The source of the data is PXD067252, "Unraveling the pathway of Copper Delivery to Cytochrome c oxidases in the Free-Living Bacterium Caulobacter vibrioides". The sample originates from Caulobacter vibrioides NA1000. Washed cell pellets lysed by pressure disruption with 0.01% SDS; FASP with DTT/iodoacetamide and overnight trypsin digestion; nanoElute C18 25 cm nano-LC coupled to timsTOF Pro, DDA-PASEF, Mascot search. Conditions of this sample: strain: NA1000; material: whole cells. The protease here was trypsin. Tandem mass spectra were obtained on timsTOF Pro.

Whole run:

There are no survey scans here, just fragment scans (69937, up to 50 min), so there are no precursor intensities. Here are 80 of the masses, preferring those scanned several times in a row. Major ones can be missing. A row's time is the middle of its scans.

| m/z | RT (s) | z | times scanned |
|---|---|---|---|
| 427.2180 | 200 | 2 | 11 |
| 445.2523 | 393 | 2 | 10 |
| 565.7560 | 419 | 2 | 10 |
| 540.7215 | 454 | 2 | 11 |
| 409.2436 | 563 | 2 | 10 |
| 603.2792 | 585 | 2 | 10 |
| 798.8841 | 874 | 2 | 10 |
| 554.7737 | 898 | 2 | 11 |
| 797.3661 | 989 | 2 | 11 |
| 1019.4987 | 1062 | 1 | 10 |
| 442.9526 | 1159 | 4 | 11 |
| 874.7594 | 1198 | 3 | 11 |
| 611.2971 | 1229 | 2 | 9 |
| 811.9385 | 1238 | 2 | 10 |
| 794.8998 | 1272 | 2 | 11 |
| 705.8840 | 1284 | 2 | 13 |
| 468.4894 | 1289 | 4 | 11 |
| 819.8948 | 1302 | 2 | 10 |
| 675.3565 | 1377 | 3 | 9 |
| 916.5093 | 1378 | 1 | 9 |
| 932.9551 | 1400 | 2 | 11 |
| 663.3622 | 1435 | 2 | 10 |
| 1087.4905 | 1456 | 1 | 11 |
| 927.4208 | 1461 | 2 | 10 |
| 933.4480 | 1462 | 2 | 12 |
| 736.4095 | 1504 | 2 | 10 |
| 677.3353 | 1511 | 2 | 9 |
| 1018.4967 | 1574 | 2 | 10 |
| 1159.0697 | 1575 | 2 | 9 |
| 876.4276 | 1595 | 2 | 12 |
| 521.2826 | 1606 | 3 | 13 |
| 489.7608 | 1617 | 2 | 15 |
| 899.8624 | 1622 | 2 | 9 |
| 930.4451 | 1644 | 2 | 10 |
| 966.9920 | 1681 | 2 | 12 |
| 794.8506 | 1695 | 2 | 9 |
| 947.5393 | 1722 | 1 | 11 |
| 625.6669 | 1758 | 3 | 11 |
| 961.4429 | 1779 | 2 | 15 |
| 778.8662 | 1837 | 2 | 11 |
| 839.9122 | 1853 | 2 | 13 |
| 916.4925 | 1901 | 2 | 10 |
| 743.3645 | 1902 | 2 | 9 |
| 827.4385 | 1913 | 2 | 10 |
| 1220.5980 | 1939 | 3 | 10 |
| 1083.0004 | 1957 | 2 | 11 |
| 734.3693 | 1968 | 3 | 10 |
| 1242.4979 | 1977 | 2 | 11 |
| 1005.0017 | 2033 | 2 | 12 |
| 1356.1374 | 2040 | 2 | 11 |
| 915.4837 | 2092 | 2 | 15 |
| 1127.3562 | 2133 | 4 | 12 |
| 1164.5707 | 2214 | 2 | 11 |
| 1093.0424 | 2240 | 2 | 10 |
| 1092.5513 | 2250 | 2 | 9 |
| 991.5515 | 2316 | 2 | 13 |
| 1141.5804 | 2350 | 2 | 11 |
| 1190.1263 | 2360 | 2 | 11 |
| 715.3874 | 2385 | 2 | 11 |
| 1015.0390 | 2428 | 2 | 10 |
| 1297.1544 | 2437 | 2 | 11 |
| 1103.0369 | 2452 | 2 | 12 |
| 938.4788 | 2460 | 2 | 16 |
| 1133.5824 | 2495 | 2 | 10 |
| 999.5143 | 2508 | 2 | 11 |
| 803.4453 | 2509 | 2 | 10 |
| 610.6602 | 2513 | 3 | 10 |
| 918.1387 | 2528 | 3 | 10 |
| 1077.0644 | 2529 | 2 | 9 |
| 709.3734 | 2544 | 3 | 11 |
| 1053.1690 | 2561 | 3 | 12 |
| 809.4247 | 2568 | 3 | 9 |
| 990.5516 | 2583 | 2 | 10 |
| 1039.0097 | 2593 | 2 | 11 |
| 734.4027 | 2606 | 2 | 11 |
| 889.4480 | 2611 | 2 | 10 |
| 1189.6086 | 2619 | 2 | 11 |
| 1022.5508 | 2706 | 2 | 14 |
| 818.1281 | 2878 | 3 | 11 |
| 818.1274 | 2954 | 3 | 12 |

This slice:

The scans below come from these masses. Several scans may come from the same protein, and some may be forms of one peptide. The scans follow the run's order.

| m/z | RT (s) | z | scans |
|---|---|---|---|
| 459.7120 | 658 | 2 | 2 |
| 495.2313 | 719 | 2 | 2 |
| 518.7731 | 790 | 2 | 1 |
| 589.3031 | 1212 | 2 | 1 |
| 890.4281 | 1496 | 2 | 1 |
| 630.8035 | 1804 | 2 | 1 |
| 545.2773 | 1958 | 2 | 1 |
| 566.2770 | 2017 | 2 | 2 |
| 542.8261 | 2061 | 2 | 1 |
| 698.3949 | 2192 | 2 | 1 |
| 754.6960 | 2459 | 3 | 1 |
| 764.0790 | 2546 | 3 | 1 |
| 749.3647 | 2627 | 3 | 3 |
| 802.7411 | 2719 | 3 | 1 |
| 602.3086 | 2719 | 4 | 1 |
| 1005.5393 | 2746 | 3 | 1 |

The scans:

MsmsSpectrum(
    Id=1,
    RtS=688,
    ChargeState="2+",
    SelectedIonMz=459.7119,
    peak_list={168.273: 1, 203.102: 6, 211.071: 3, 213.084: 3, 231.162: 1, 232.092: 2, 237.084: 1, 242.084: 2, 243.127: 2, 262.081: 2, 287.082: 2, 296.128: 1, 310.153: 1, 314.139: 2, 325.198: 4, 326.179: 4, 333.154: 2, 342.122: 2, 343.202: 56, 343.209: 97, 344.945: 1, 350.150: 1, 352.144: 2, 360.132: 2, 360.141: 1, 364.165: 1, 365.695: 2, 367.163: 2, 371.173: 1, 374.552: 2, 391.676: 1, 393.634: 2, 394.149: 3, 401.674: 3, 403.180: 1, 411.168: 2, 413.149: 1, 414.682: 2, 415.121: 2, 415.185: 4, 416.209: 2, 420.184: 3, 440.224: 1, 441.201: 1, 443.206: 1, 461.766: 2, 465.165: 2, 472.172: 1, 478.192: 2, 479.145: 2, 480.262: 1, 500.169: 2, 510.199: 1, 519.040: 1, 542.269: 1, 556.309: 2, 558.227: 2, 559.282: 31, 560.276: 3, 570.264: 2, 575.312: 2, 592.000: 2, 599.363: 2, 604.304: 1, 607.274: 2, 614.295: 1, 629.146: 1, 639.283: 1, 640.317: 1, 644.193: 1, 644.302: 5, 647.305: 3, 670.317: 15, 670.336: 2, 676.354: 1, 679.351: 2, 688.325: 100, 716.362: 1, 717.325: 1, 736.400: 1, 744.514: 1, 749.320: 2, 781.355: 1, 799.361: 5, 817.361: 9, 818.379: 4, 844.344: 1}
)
Annotated peaks:
203.102	a2+
213.084	b2-H2O+
325.198	y3-H2O+
326.179	y3-NH3+
343.209	y3+
360.141	b3+
440.224	y4-H2O+
559.282	y5+
670.317	y6-H2O+
688.325	y6+
799.361	y7-H2O+
817.361	y7+
Likeliest peptide: TEETDPAR (confident, 98%)

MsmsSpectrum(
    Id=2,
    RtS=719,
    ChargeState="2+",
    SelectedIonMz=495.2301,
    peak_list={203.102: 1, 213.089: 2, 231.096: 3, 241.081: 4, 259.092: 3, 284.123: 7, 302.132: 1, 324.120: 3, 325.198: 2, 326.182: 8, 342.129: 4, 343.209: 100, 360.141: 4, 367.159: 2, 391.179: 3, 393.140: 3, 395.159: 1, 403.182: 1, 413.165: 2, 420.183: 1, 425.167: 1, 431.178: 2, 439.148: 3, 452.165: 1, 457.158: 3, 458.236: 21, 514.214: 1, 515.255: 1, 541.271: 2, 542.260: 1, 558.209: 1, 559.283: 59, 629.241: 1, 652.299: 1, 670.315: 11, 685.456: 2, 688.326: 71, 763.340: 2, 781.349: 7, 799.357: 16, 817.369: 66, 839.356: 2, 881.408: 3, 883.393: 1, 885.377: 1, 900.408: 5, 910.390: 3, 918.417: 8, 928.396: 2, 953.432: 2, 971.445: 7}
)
Against scan 1, this peptide measures about 71.04 Da heavier. The peaks in common include scan 1's y3+, y5+, y6+ and y7+. Moved by the same mass: scan 1's b3+ to 431.178 (b4+ here).
Annotated peaks:
203.102	int(TE-CO)
213.089	int(DP)
231.096	int(TE)
241.081	int(EE-H2O)
259.092	int(EE)
284.123	b3-H2O+
302.132	b3+
325.198	y3-H2O+
326.182	y3-NH3+
342.129	int(TEE-H2O)
343.209	y3+
360.141	int(TEE)
403.182	a4+
413.165	b4-H2O+
431.178	b4+
458.236	y4+
514.214	b5-H2O+
541.271	y5-H2O+
542.260	y5-NH3+
559.283	y5+
629.241	b6-H2O+
670.315	y6-H2O+
688.326	y6+
799.357	y7-H2O+
817.369	y7+
900.408	y8-H2O+
918.417	y8+
Likeliest peptide: ATEETDPAR (confident, 99%)

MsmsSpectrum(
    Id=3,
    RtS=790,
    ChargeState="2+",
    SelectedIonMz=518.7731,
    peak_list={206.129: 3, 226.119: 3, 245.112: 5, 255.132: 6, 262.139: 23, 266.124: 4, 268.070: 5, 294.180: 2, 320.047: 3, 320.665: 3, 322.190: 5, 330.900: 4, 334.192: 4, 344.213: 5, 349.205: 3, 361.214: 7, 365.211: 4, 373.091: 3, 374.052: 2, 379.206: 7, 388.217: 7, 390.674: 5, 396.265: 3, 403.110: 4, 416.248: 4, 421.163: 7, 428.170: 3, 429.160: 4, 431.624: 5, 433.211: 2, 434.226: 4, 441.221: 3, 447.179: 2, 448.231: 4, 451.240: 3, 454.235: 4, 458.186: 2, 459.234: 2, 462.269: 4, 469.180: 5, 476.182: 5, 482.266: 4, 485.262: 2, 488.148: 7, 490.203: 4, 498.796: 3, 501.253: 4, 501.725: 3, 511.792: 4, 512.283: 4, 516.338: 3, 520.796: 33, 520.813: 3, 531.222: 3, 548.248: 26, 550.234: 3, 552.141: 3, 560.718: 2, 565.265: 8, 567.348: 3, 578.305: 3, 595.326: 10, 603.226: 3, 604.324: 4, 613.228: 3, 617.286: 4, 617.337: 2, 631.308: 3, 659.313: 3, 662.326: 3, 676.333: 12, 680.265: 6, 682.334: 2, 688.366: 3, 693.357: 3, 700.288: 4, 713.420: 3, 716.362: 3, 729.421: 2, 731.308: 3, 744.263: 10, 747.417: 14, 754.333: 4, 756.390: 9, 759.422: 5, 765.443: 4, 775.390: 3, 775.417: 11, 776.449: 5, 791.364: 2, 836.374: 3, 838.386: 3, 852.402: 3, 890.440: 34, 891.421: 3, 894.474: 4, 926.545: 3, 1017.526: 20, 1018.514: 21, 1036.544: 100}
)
Annotated peaks:
245.112	y2-NH3+
262.139	y2+
361.214	y3+
379.206	b6-H2O++
433.211	b3+
531.222	b4-NH3+
548.248	b4+
604.324	y5+
659.313	b5-NH3+
676.333	b5+
747.417	a6+
775.417	b6+
890.440	b7+
1036.544	precursor+
Likeliest peptide: RFEDKVDK (probable, 95%)

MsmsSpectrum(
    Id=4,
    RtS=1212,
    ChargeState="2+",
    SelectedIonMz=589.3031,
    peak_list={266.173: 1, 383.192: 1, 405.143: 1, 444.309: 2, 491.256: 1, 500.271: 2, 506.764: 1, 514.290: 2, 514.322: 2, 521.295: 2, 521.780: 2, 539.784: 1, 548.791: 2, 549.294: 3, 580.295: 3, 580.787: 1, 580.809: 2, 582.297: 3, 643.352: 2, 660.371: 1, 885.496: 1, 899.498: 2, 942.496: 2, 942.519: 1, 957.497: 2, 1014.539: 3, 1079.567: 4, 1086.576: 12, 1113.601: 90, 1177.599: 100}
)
Annotated peaks:
405.143	b4+
444.309	y3+
580.295	precursor-H2O++
580.787	precursor-NH3++
643.352	y5-NH3+
660.371	y5+
885.496	y7-NH3+
942.496	y8-NH3+
1177.599	precursor+
Likeliest peptide: AM[Oxidation]GELESLRR (probable, 90%)

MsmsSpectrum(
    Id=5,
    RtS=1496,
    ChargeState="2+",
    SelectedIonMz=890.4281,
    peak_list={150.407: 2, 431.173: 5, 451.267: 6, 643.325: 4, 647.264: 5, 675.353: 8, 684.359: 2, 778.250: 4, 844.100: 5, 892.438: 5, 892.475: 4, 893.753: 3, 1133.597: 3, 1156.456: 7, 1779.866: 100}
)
Annotated peaks:
431.173	b4+
451.267	y3+
647.264	b6+
675.353	y12++
1133.597	y10+
Likeliest peptide: ATEETDPARSGVDIYR (possible, 60%)

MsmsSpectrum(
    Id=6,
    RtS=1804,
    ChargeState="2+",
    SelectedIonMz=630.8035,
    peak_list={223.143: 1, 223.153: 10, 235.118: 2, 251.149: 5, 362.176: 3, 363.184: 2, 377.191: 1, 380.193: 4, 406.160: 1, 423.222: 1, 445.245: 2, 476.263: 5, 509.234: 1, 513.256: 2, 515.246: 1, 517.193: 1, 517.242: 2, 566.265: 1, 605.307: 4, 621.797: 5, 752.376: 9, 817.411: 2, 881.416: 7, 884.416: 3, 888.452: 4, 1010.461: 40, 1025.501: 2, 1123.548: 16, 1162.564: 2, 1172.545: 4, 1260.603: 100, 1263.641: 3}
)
Annotated peaks:
223.153	a2+
251.149	b2+
380.193	b3+
406.160	int(EEF)
476.263	y4+
509.234	b4+
605.307	y5+
621.797	precursor-H2O++
752.376	y6+
881.416	y7+
884.416	b7+
1010.461	y8+
1123.548	y9+
1260.603	precursor+
Likeliest peptide: HIEEFEVMAR (confident, 99%)

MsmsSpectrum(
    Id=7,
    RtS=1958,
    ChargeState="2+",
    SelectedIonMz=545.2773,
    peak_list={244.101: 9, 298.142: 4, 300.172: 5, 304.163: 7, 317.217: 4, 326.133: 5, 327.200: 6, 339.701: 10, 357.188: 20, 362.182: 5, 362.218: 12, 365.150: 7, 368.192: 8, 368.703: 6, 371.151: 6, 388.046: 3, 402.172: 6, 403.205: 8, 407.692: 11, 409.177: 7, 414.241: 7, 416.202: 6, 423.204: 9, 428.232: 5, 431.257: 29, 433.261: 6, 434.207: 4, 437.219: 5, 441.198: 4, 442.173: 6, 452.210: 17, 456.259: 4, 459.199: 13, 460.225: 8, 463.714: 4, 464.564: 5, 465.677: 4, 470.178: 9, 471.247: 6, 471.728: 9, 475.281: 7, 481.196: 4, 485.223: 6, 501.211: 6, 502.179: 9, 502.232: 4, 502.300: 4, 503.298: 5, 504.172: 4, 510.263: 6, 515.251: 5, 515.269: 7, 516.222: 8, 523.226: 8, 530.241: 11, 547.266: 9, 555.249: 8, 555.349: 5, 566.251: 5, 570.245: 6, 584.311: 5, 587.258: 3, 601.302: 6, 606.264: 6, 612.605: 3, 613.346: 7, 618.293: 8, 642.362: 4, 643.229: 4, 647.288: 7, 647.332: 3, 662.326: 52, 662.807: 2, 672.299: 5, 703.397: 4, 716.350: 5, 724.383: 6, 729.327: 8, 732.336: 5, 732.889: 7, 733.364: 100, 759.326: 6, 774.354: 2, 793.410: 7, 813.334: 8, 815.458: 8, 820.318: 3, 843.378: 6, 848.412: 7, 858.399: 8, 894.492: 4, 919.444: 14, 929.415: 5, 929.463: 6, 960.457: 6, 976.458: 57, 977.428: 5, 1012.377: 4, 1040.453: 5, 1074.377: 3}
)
Annotated peaks:
317.217	y3+
357.188	b3+
414.241	y4-NH3+
428.232	b4+
431.257	y4+
459.199	int(C[Carbamidomethyl]ANL)
460.225	y8++
502.300	y5+
570.245	b5-H2O+
662.326	y6+
716.350	y7-NH3+
733.364	y7+
919.444	y8+
976.458	y9+
Likeliest peptide: LGWAC[Carbamidomethyl]ANLGK (confident, 99%)

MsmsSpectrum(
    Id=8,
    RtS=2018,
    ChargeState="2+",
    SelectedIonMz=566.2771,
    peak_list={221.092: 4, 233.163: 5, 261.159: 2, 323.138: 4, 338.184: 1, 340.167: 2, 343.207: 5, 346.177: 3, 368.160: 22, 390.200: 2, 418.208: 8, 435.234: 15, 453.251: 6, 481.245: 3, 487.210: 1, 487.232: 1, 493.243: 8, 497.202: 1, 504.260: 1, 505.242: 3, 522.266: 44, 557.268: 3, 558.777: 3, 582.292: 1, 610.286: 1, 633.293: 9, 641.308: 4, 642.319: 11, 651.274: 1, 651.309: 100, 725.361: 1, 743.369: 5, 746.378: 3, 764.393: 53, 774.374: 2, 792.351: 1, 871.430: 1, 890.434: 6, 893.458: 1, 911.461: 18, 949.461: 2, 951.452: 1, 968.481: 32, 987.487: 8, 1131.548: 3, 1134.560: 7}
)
Annotated peaks:
221.092	b2+
233.163	int(FI-CO)
261.159	int(FI)
338.184	y2+
340.167	a3+
368.160	b3+
390.200	int(FIE)
418.208	y3-NH3+
435.234	y3+
453.251	a4+
481.245	b4+
504.260	y4-H2O+
505.242	y4-NH3+
522.266	y4+
557.268	precursor-H2O++
582.292	a5+
610.286	b5+
633.293	y5-H2O+
651.309	y5+
746.378	y6-H2O+
764.393	y6+
893.458	y7-H2O+
911.461	y7+
951.452	y8-NH3+
968.481	y8+
1131.548	precursor+
Likeliest peptide: YGFIESPYR (confident, 99%)

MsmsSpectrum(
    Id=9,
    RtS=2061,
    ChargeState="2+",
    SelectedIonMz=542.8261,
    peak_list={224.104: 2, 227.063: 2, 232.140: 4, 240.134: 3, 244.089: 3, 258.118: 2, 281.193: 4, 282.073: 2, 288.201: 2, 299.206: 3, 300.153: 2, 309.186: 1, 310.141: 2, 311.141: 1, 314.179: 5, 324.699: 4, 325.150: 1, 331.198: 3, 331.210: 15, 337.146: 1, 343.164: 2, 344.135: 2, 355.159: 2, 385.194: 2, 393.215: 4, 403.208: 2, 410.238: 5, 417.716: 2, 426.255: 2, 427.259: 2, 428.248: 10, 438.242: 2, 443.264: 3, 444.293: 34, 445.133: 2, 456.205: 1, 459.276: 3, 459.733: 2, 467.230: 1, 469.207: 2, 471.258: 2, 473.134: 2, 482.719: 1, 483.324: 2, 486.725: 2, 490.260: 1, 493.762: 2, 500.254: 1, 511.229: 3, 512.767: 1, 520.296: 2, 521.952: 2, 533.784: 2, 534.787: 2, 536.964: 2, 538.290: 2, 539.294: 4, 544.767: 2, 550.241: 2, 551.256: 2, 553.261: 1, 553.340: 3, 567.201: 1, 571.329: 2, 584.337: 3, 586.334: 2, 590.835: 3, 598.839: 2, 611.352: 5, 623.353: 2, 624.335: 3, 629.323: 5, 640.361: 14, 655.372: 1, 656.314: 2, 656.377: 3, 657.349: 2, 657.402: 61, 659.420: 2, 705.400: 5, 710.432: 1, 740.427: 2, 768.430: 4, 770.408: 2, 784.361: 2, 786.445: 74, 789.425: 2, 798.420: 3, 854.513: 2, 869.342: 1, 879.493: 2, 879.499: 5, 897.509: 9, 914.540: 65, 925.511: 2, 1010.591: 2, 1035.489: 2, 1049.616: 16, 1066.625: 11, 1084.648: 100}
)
Annotated peaks:
299.206	int(KGL)
410.238	b5-H2O+
428.248	b5+
657.402	y6+
710.432	b8+
897.509	y9-NH3+
914.540	y9+
1084.648	precursor+
Likeliest peptide: VALSGPKGLSR (possible, 50%)

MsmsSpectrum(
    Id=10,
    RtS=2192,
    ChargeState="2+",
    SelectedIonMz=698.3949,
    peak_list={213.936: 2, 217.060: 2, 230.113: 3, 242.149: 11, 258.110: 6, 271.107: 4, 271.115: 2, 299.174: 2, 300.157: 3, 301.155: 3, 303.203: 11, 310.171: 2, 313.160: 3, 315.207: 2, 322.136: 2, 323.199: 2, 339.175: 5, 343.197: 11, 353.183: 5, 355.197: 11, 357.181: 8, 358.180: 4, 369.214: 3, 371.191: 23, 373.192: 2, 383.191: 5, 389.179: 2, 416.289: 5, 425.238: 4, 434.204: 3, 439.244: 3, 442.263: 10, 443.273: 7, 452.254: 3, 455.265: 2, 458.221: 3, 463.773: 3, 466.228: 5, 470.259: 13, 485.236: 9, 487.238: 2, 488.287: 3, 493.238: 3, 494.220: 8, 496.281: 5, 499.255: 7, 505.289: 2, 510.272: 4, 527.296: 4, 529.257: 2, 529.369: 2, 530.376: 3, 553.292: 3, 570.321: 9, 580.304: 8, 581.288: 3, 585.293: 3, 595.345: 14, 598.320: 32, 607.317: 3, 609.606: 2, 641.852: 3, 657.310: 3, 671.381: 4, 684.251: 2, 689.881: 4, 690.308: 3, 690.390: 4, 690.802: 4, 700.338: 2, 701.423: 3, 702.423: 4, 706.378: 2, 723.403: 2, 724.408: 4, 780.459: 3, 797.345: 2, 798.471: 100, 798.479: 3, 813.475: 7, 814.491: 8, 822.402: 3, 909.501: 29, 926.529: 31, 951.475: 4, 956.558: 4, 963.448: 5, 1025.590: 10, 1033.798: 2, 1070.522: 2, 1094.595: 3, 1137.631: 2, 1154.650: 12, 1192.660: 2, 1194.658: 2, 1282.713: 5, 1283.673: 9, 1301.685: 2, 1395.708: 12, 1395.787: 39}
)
Annotated peaks:
242.149	b3+
258.110	int(GAE)
300.157	int(AEV)
303.203	y3+
343.197	a4+
353.183	b4-H2O+
371.191	b4+
383.191	int(PGDI)
416.289	y4+
442.263	a5+
452.254	b5-H2O+
463.773	y9++
470.259	b5+
529.369	y5+
570.321	a6+
580.304	b6-H2O+
581.288	b6-NH3+
595.345	int(PGDILV)
598.320	b6+
641.852	y13++
689.881	precursor-NH3++
701.423	y7+
780.459	y8-H2O+
798.471	y8+
909.501	y9-NH3+
926.529	y9+
1025.590	y10+
1137.631	y11-NH3+
1154.650	y11+
1192.660	b12+
1282.713	y13+
1395.787	precursor+
Likeliest peptide: IGAEVQPGDILVGK (confident, 99%)

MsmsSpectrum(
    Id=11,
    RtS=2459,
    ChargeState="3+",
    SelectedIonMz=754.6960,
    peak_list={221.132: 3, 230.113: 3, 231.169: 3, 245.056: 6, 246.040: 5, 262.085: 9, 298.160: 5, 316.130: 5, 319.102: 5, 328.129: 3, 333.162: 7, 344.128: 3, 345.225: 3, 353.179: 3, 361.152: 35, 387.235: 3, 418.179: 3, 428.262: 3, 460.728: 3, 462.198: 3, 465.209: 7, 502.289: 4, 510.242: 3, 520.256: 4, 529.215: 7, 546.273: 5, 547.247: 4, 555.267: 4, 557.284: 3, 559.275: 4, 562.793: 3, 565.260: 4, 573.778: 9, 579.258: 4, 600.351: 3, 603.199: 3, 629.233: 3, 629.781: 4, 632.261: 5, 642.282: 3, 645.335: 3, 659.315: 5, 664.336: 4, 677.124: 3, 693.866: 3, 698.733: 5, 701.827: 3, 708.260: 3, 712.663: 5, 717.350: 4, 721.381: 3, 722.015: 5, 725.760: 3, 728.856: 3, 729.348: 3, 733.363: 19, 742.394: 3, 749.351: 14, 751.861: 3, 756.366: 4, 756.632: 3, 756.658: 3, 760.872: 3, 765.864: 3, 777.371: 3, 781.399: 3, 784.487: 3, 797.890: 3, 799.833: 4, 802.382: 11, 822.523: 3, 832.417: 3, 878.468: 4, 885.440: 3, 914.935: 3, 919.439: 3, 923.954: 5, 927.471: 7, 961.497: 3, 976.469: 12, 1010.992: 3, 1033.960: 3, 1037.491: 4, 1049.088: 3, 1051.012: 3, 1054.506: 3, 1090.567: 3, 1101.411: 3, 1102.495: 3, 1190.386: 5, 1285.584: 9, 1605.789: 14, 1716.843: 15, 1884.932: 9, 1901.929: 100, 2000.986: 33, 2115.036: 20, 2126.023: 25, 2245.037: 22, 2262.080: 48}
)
Against scan 7, the neutral mass is about 1172.53 Da heavier. Recurring here: scan 7's y5+, y7+, y8+ and y9+.
Annotated peaks:
245.056	b2-NH3+
262.085	b2+
333.162	a3+
344.128	b3-NH3+
361.152	b3+
418.179	b4+
502.289	y5+
529.215	b5-NH3+
642.282	b6-NH3+
659.315	b6+
664.336	y12++
728.856	y13++
733.363	y7+
756.366	b13-H2O++
802.382	y14++
919.439	y8+
976.469	y9+
1716.843	y15+
1884.932	y17-NH3+
1901.929	y17+
2000.986	y18+
2115.036	y19+
2262.080	precursor+
Likeliest peptide: M[Oxidation]NVGQIFETHLGWAC[Carbamidomethyl]ANLGK (confident, 99%)

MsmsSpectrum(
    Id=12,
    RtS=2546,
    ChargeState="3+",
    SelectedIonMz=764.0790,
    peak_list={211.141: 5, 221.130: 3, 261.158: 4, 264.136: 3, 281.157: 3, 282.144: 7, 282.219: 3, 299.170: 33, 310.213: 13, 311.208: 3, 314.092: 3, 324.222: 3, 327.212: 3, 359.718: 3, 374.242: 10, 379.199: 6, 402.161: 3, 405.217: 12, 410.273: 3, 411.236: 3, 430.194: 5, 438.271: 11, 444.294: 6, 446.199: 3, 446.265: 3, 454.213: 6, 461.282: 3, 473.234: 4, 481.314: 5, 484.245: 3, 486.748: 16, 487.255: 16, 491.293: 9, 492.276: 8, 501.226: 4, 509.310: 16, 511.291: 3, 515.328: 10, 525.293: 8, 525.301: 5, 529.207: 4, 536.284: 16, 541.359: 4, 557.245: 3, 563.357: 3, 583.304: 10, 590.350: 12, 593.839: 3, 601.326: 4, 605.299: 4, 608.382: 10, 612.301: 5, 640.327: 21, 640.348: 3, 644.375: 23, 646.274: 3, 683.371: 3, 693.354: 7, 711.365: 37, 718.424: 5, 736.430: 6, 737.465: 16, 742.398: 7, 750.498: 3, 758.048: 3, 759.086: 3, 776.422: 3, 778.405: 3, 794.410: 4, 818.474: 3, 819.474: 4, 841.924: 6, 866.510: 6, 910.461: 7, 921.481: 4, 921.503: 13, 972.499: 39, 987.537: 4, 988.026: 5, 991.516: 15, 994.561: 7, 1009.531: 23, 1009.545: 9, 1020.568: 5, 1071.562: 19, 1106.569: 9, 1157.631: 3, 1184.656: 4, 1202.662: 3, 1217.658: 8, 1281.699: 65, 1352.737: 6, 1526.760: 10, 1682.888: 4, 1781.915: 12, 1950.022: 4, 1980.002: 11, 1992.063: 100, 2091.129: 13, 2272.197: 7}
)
Annotated peaks:
281.157	b3-H2O+
282.144	b3-NH3+
299.170	b3+
310.213	int(VPL)
327.212	y3-H2O+
379.199	b4-NH3+
402.161	int(QSDA)
430.194	int(VQSD)
438.271	int(PLVQ)
444.294	y4+
481.314	a5+
486.748	y10++
491.293	b5-H2O+
492.276	b5-NH3+
509.310	b5+
515.328	y5+
525.301	int(PLVQS)
536.284	y11++
608.382	b6+
640.327	int(PLVQSD)
644.375	y6+
718.424	b7-H2O+
736.430	b7+
841.924	y17++
921.481	b9-NH3+
972.499	y10+
987.537	y20-H2O++
988.026	y20-NH3++
991.516	b10-H2O+
1009.531	b10+
1071.562	y11+
1106.569	b11+
1184.656	y12+
1202.662	b12-NH3+
1281.699	y13+
1352.737	y14+
1781.915	y18+
1992.063	y20+
2091.129	y21+
Likeliest peptide: QAVPLVQSDAPLVGT[Dehydrated]GMEAVVAR (probable, 85%)

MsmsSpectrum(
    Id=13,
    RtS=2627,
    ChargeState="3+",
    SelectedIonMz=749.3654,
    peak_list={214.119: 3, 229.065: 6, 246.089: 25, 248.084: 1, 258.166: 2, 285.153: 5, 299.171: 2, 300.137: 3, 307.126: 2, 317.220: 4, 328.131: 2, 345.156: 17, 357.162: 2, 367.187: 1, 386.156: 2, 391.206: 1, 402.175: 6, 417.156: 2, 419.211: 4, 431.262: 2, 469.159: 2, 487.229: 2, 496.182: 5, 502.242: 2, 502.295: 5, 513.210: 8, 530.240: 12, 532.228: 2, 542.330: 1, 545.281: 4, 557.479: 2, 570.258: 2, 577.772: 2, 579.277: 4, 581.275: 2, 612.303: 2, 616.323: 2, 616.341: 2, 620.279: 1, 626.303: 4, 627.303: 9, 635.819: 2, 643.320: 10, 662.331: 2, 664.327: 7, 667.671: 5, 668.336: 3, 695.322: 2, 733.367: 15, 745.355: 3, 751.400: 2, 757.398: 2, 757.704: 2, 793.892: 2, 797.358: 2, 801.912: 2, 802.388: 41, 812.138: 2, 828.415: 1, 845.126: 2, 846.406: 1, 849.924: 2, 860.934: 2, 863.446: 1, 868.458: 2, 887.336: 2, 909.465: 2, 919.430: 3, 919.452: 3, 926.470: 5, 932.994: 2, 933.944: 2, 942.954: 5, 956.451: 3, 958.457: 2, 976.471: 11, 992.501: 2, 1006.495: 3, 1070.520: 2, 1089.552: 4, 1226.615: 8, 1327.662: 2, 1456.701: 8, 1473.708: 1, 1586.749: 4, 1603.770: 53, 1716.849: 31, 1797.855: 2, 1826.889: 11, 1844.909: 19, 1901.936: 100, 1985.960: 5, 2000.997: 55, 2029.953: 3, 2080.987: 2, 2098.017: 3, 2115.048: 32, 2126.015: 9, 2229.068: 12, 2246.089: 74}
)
Against scan 11, this peptide measures about 15.99 Da lighter. Recurring here: scan 11's y7+, y8+, y9+, y14++, y15+, y17+, y18+ and y19+. Moved by the same mass: scan 11's b2+ to 246.089, b3+ to 345.156, b6+ to 643.320.
Annotated peaks:
214.119	int(NV)
229.065	b2-NH3+
246.089	b2+
299.171	int(GQI)
317.220	y3+
328.131	b3-NH3+
345.156	b3+
367.187	y7++
402.175	b4+
417.156	int(AC[Carbamidomethyl]AN)
431.262	y4+
502.242	a5+
502.295	y5+
513.210	b5-NH3+
530.240	b5+
545.281	y10++
579.277	b10++
626.303	b6-NH3+
627.303	b11-NH3++
635.819	b11++
643.320	b6+
662.331	y6+
664.327	b12++
667.671	y18+++
733.367	y7+
802.388	y14++
849.924	y15-H2O++
919.430	b8+
919.452	y8+
942.954	y17-NH3++
956.451	b17-H2O++
976.471	y9+
992.501	y18-NH3++
1089.552	y10+
1226.615	y11+
1327.662	b12+
1456.701	y13+
1586.749	y14-NH3+
1603.770	y14+
1716.849	y15+
1826.889	y16-H2O+
1844.909	y16+
1901.936	y17+
2000.997	y18+
2098.017	y19-NH3+
2115.048	y19+
2246.089	precursor+
Likeliest peptide: MNVGQIFETHLGWAC[Carbamidomethyl]ANLGK (confident, 99%)

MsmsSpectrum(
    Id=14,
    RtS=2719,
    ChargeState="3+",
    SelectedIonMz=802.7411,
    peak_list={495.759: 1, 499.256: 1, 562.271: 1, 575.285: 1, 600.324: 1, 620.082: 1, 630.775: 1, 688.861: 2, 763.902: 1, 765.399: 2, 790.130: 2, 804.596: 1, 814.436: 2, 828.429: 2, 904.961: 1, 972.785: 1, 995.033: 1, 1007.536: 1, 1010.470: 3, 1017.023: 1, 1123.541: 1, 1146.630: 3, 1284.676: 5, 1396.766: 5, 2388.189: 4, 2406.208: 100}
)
Compared with scan 6, the neutral mass is about 1145.61 Da heavier. The peaks in common include scan 6's y8+ and y9+. Shifted by that mass: that scan's b2+ to 1396.766 (b12+ here).
Annotated peaks:
562.271	y9++
828.429	b7-NH3+
1010.470	y8+
1123.541	y9+
1146.630	b10+
1396.766	b12+
Likeliest peptide: IVRDDVFTSIHIEEFEVMAR (possible, 60%)

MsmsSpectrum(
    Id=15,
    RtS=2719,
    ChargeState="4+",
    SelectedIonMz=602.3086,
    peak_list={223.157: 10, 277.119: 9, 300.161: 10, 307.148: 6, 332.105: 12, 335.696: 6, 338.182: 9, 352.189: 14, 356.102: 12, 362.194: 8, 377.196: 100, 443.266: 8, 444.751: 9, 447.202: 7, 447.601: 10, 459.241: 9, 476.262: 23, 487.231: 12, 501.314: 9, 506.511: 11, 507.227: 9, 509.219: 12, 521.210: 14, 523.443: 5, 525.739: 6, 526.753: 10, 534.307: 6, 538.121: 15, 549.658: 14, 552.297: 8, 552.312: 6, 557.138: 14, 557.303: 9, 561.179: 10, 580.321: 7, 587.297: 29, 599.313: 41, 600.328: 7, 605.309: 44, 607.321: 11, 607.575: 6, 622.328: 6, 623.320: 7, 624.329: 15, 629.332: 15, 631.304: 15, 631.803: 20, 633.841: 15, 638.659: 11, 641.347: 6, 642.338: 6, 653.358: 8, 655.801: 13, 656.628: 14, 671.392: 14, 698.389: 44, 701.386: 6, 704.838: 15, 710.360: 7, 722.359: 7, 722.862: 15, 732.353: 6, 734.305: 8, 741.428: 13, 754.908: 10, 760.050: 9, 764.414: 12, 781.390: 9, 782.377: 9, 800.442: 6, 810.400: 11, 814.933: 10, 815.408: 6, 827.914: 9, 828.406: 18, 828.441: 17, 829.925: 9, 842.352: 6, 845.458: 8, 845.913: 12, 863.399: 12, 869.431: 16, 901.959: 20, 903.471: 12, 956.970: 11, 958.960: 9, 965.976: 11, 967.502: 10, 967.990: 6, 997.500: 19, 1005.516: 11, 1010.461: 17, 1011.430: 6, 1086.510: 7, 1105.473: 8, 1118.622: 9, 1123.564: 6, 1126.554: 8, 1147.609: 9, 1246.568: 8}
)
Against scan 6, this peptide measures about 1145.61 Da heavier. Recurring here: that scan's y4+, y5+, y8+ and y9+.
Annotated peaks:
300.161	b5++
338.182	int(SIH)
377.196	y3+
459.241	y4-NH3+
476.262	y4+
507.227	int(FEVM)
587.297	y5-H2O+
599.313	b5+
605.309	y5+
642.338	b11++
698.389	b6+
722.359	y12-NH3++
781.390	y13++
827.914	b14++
828.441	b7-NH3+
845.458	b7+
845.913	y14-H2O++
863.399	y7-H2O+
956.970	b16-H2O++
965.976	b16++
1010.461	y8+
1123.564	y9+
Likeliest peptide: IVRDDVFTSIHIEEFEVMAR (probable, 90%)

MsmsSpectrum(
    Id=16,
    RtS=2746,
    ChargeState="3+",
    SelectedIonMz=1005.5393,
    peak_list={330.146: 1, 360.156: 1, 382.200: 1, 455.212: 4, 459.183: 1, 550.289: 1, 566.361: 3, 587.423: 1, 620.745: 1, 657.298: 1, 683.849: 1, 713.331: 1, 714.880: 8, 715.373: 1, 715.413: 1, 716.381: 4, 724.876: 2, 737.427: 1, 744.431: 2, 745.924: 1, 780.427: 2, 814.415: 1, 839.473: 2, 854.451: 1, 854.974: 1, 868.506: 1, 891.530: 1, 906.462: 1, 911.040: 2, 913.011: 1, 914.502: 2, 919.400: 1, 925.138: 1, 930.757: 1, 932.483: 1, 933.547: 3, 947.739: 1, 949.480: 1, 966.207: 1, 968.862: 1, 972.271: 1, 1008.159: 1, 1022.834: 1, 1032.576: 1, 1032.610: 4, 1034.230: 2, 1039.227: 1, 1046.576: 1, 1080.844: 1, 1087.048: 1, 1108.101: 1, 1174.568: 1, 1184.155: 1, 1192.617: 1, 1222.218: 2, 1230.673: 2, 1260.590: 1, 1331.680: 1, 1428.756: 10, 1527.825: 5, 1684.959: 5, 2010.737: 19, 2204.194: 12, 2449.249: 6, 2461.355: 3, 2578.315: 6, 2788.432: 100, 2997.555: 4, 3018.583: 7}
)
Annotated peaks:
455.212	int(PIED)
566.361	b5+
839.473	y8+
914.502	y18-H2O++
2449.249	y23+
2578.315	y24+
2788.432	y26+
Likeliest peptide: ILPIEDMPFLADGTHVDVVLNPLGVPSR (possible, 45%); or M[Oxidation]EQLSVQANAFIRPSPSGGALGGVARKTR (unlikely, 15%)
Different peptides fit this precursor.

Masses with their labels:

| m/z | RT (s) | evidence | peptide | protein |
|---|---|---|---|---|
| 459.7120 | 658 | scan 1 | TEETDPAR | rpoB |
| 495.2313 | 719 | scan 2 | ATEETDPAR | rpoB |
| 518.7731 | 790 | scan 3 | RFEDKVDK | rpoB |
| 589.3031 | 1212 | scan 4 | AM[Oxidation]GELESLRR | rpoB |
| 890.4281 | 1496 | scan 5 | ATEETDPARSGVDIYR (uncertain) | rpoB, if the peptide is right |
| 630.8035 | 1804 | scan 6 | HIEEFEVMAR | rpoB |
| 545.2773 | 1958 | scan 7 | LGWAC[Carbamidomethyl]ANLGK | rpoB |
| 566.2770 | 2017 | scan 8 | YGFIESPYR | rpoB |
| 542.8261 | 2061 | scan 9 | VALSGPKGLSR (uncertain) | rpoB, if the peptide is right |
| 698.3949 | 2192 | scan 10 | IGAEVQPGDILVGK | rpoB |
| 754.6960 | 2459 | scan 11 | M[Oxidation]NVGQIFETHLGWAC[Carbamidomethyl]ANLGK | rpoB |
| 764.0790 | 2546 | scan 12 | QAVPLVQSDAPLVGT[Dehydrated]GMEAVVAR | rpoB |
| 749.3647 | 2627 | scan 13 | MNVGQIFETHLGWAC[Carbamidomethyl]ANLGK | rpoB |
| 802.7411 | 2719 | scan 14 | IVRDDVFTSIHIEEFEVMAR (uncertain) | rpoB, if the peptide is right |
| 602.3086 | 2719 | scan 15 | IVRDDVFTSIHIEEFEVMAR | rpoB |
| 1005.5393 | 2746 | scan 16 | ILPIEDMPFLADGTHVDVVLNPLGVPSR (only a guess) | rpoB, if the peptide is right |

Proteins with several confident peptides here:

- Scans 1, 2, 3, 4, 6, 7, 8, 10, 11, 12, 13 and 15: 11 peptides of DNA-directed RNA polymerase subunit beta (rpoB, B8GZW7). These scans cover residues 592-600, 695-717, 743-751, 828-847, 879-892, 1025-1034, 1046-1053 and 1125-1144 of its 1356 residues. Scans 5, 9, 14 and 16 may belong here too.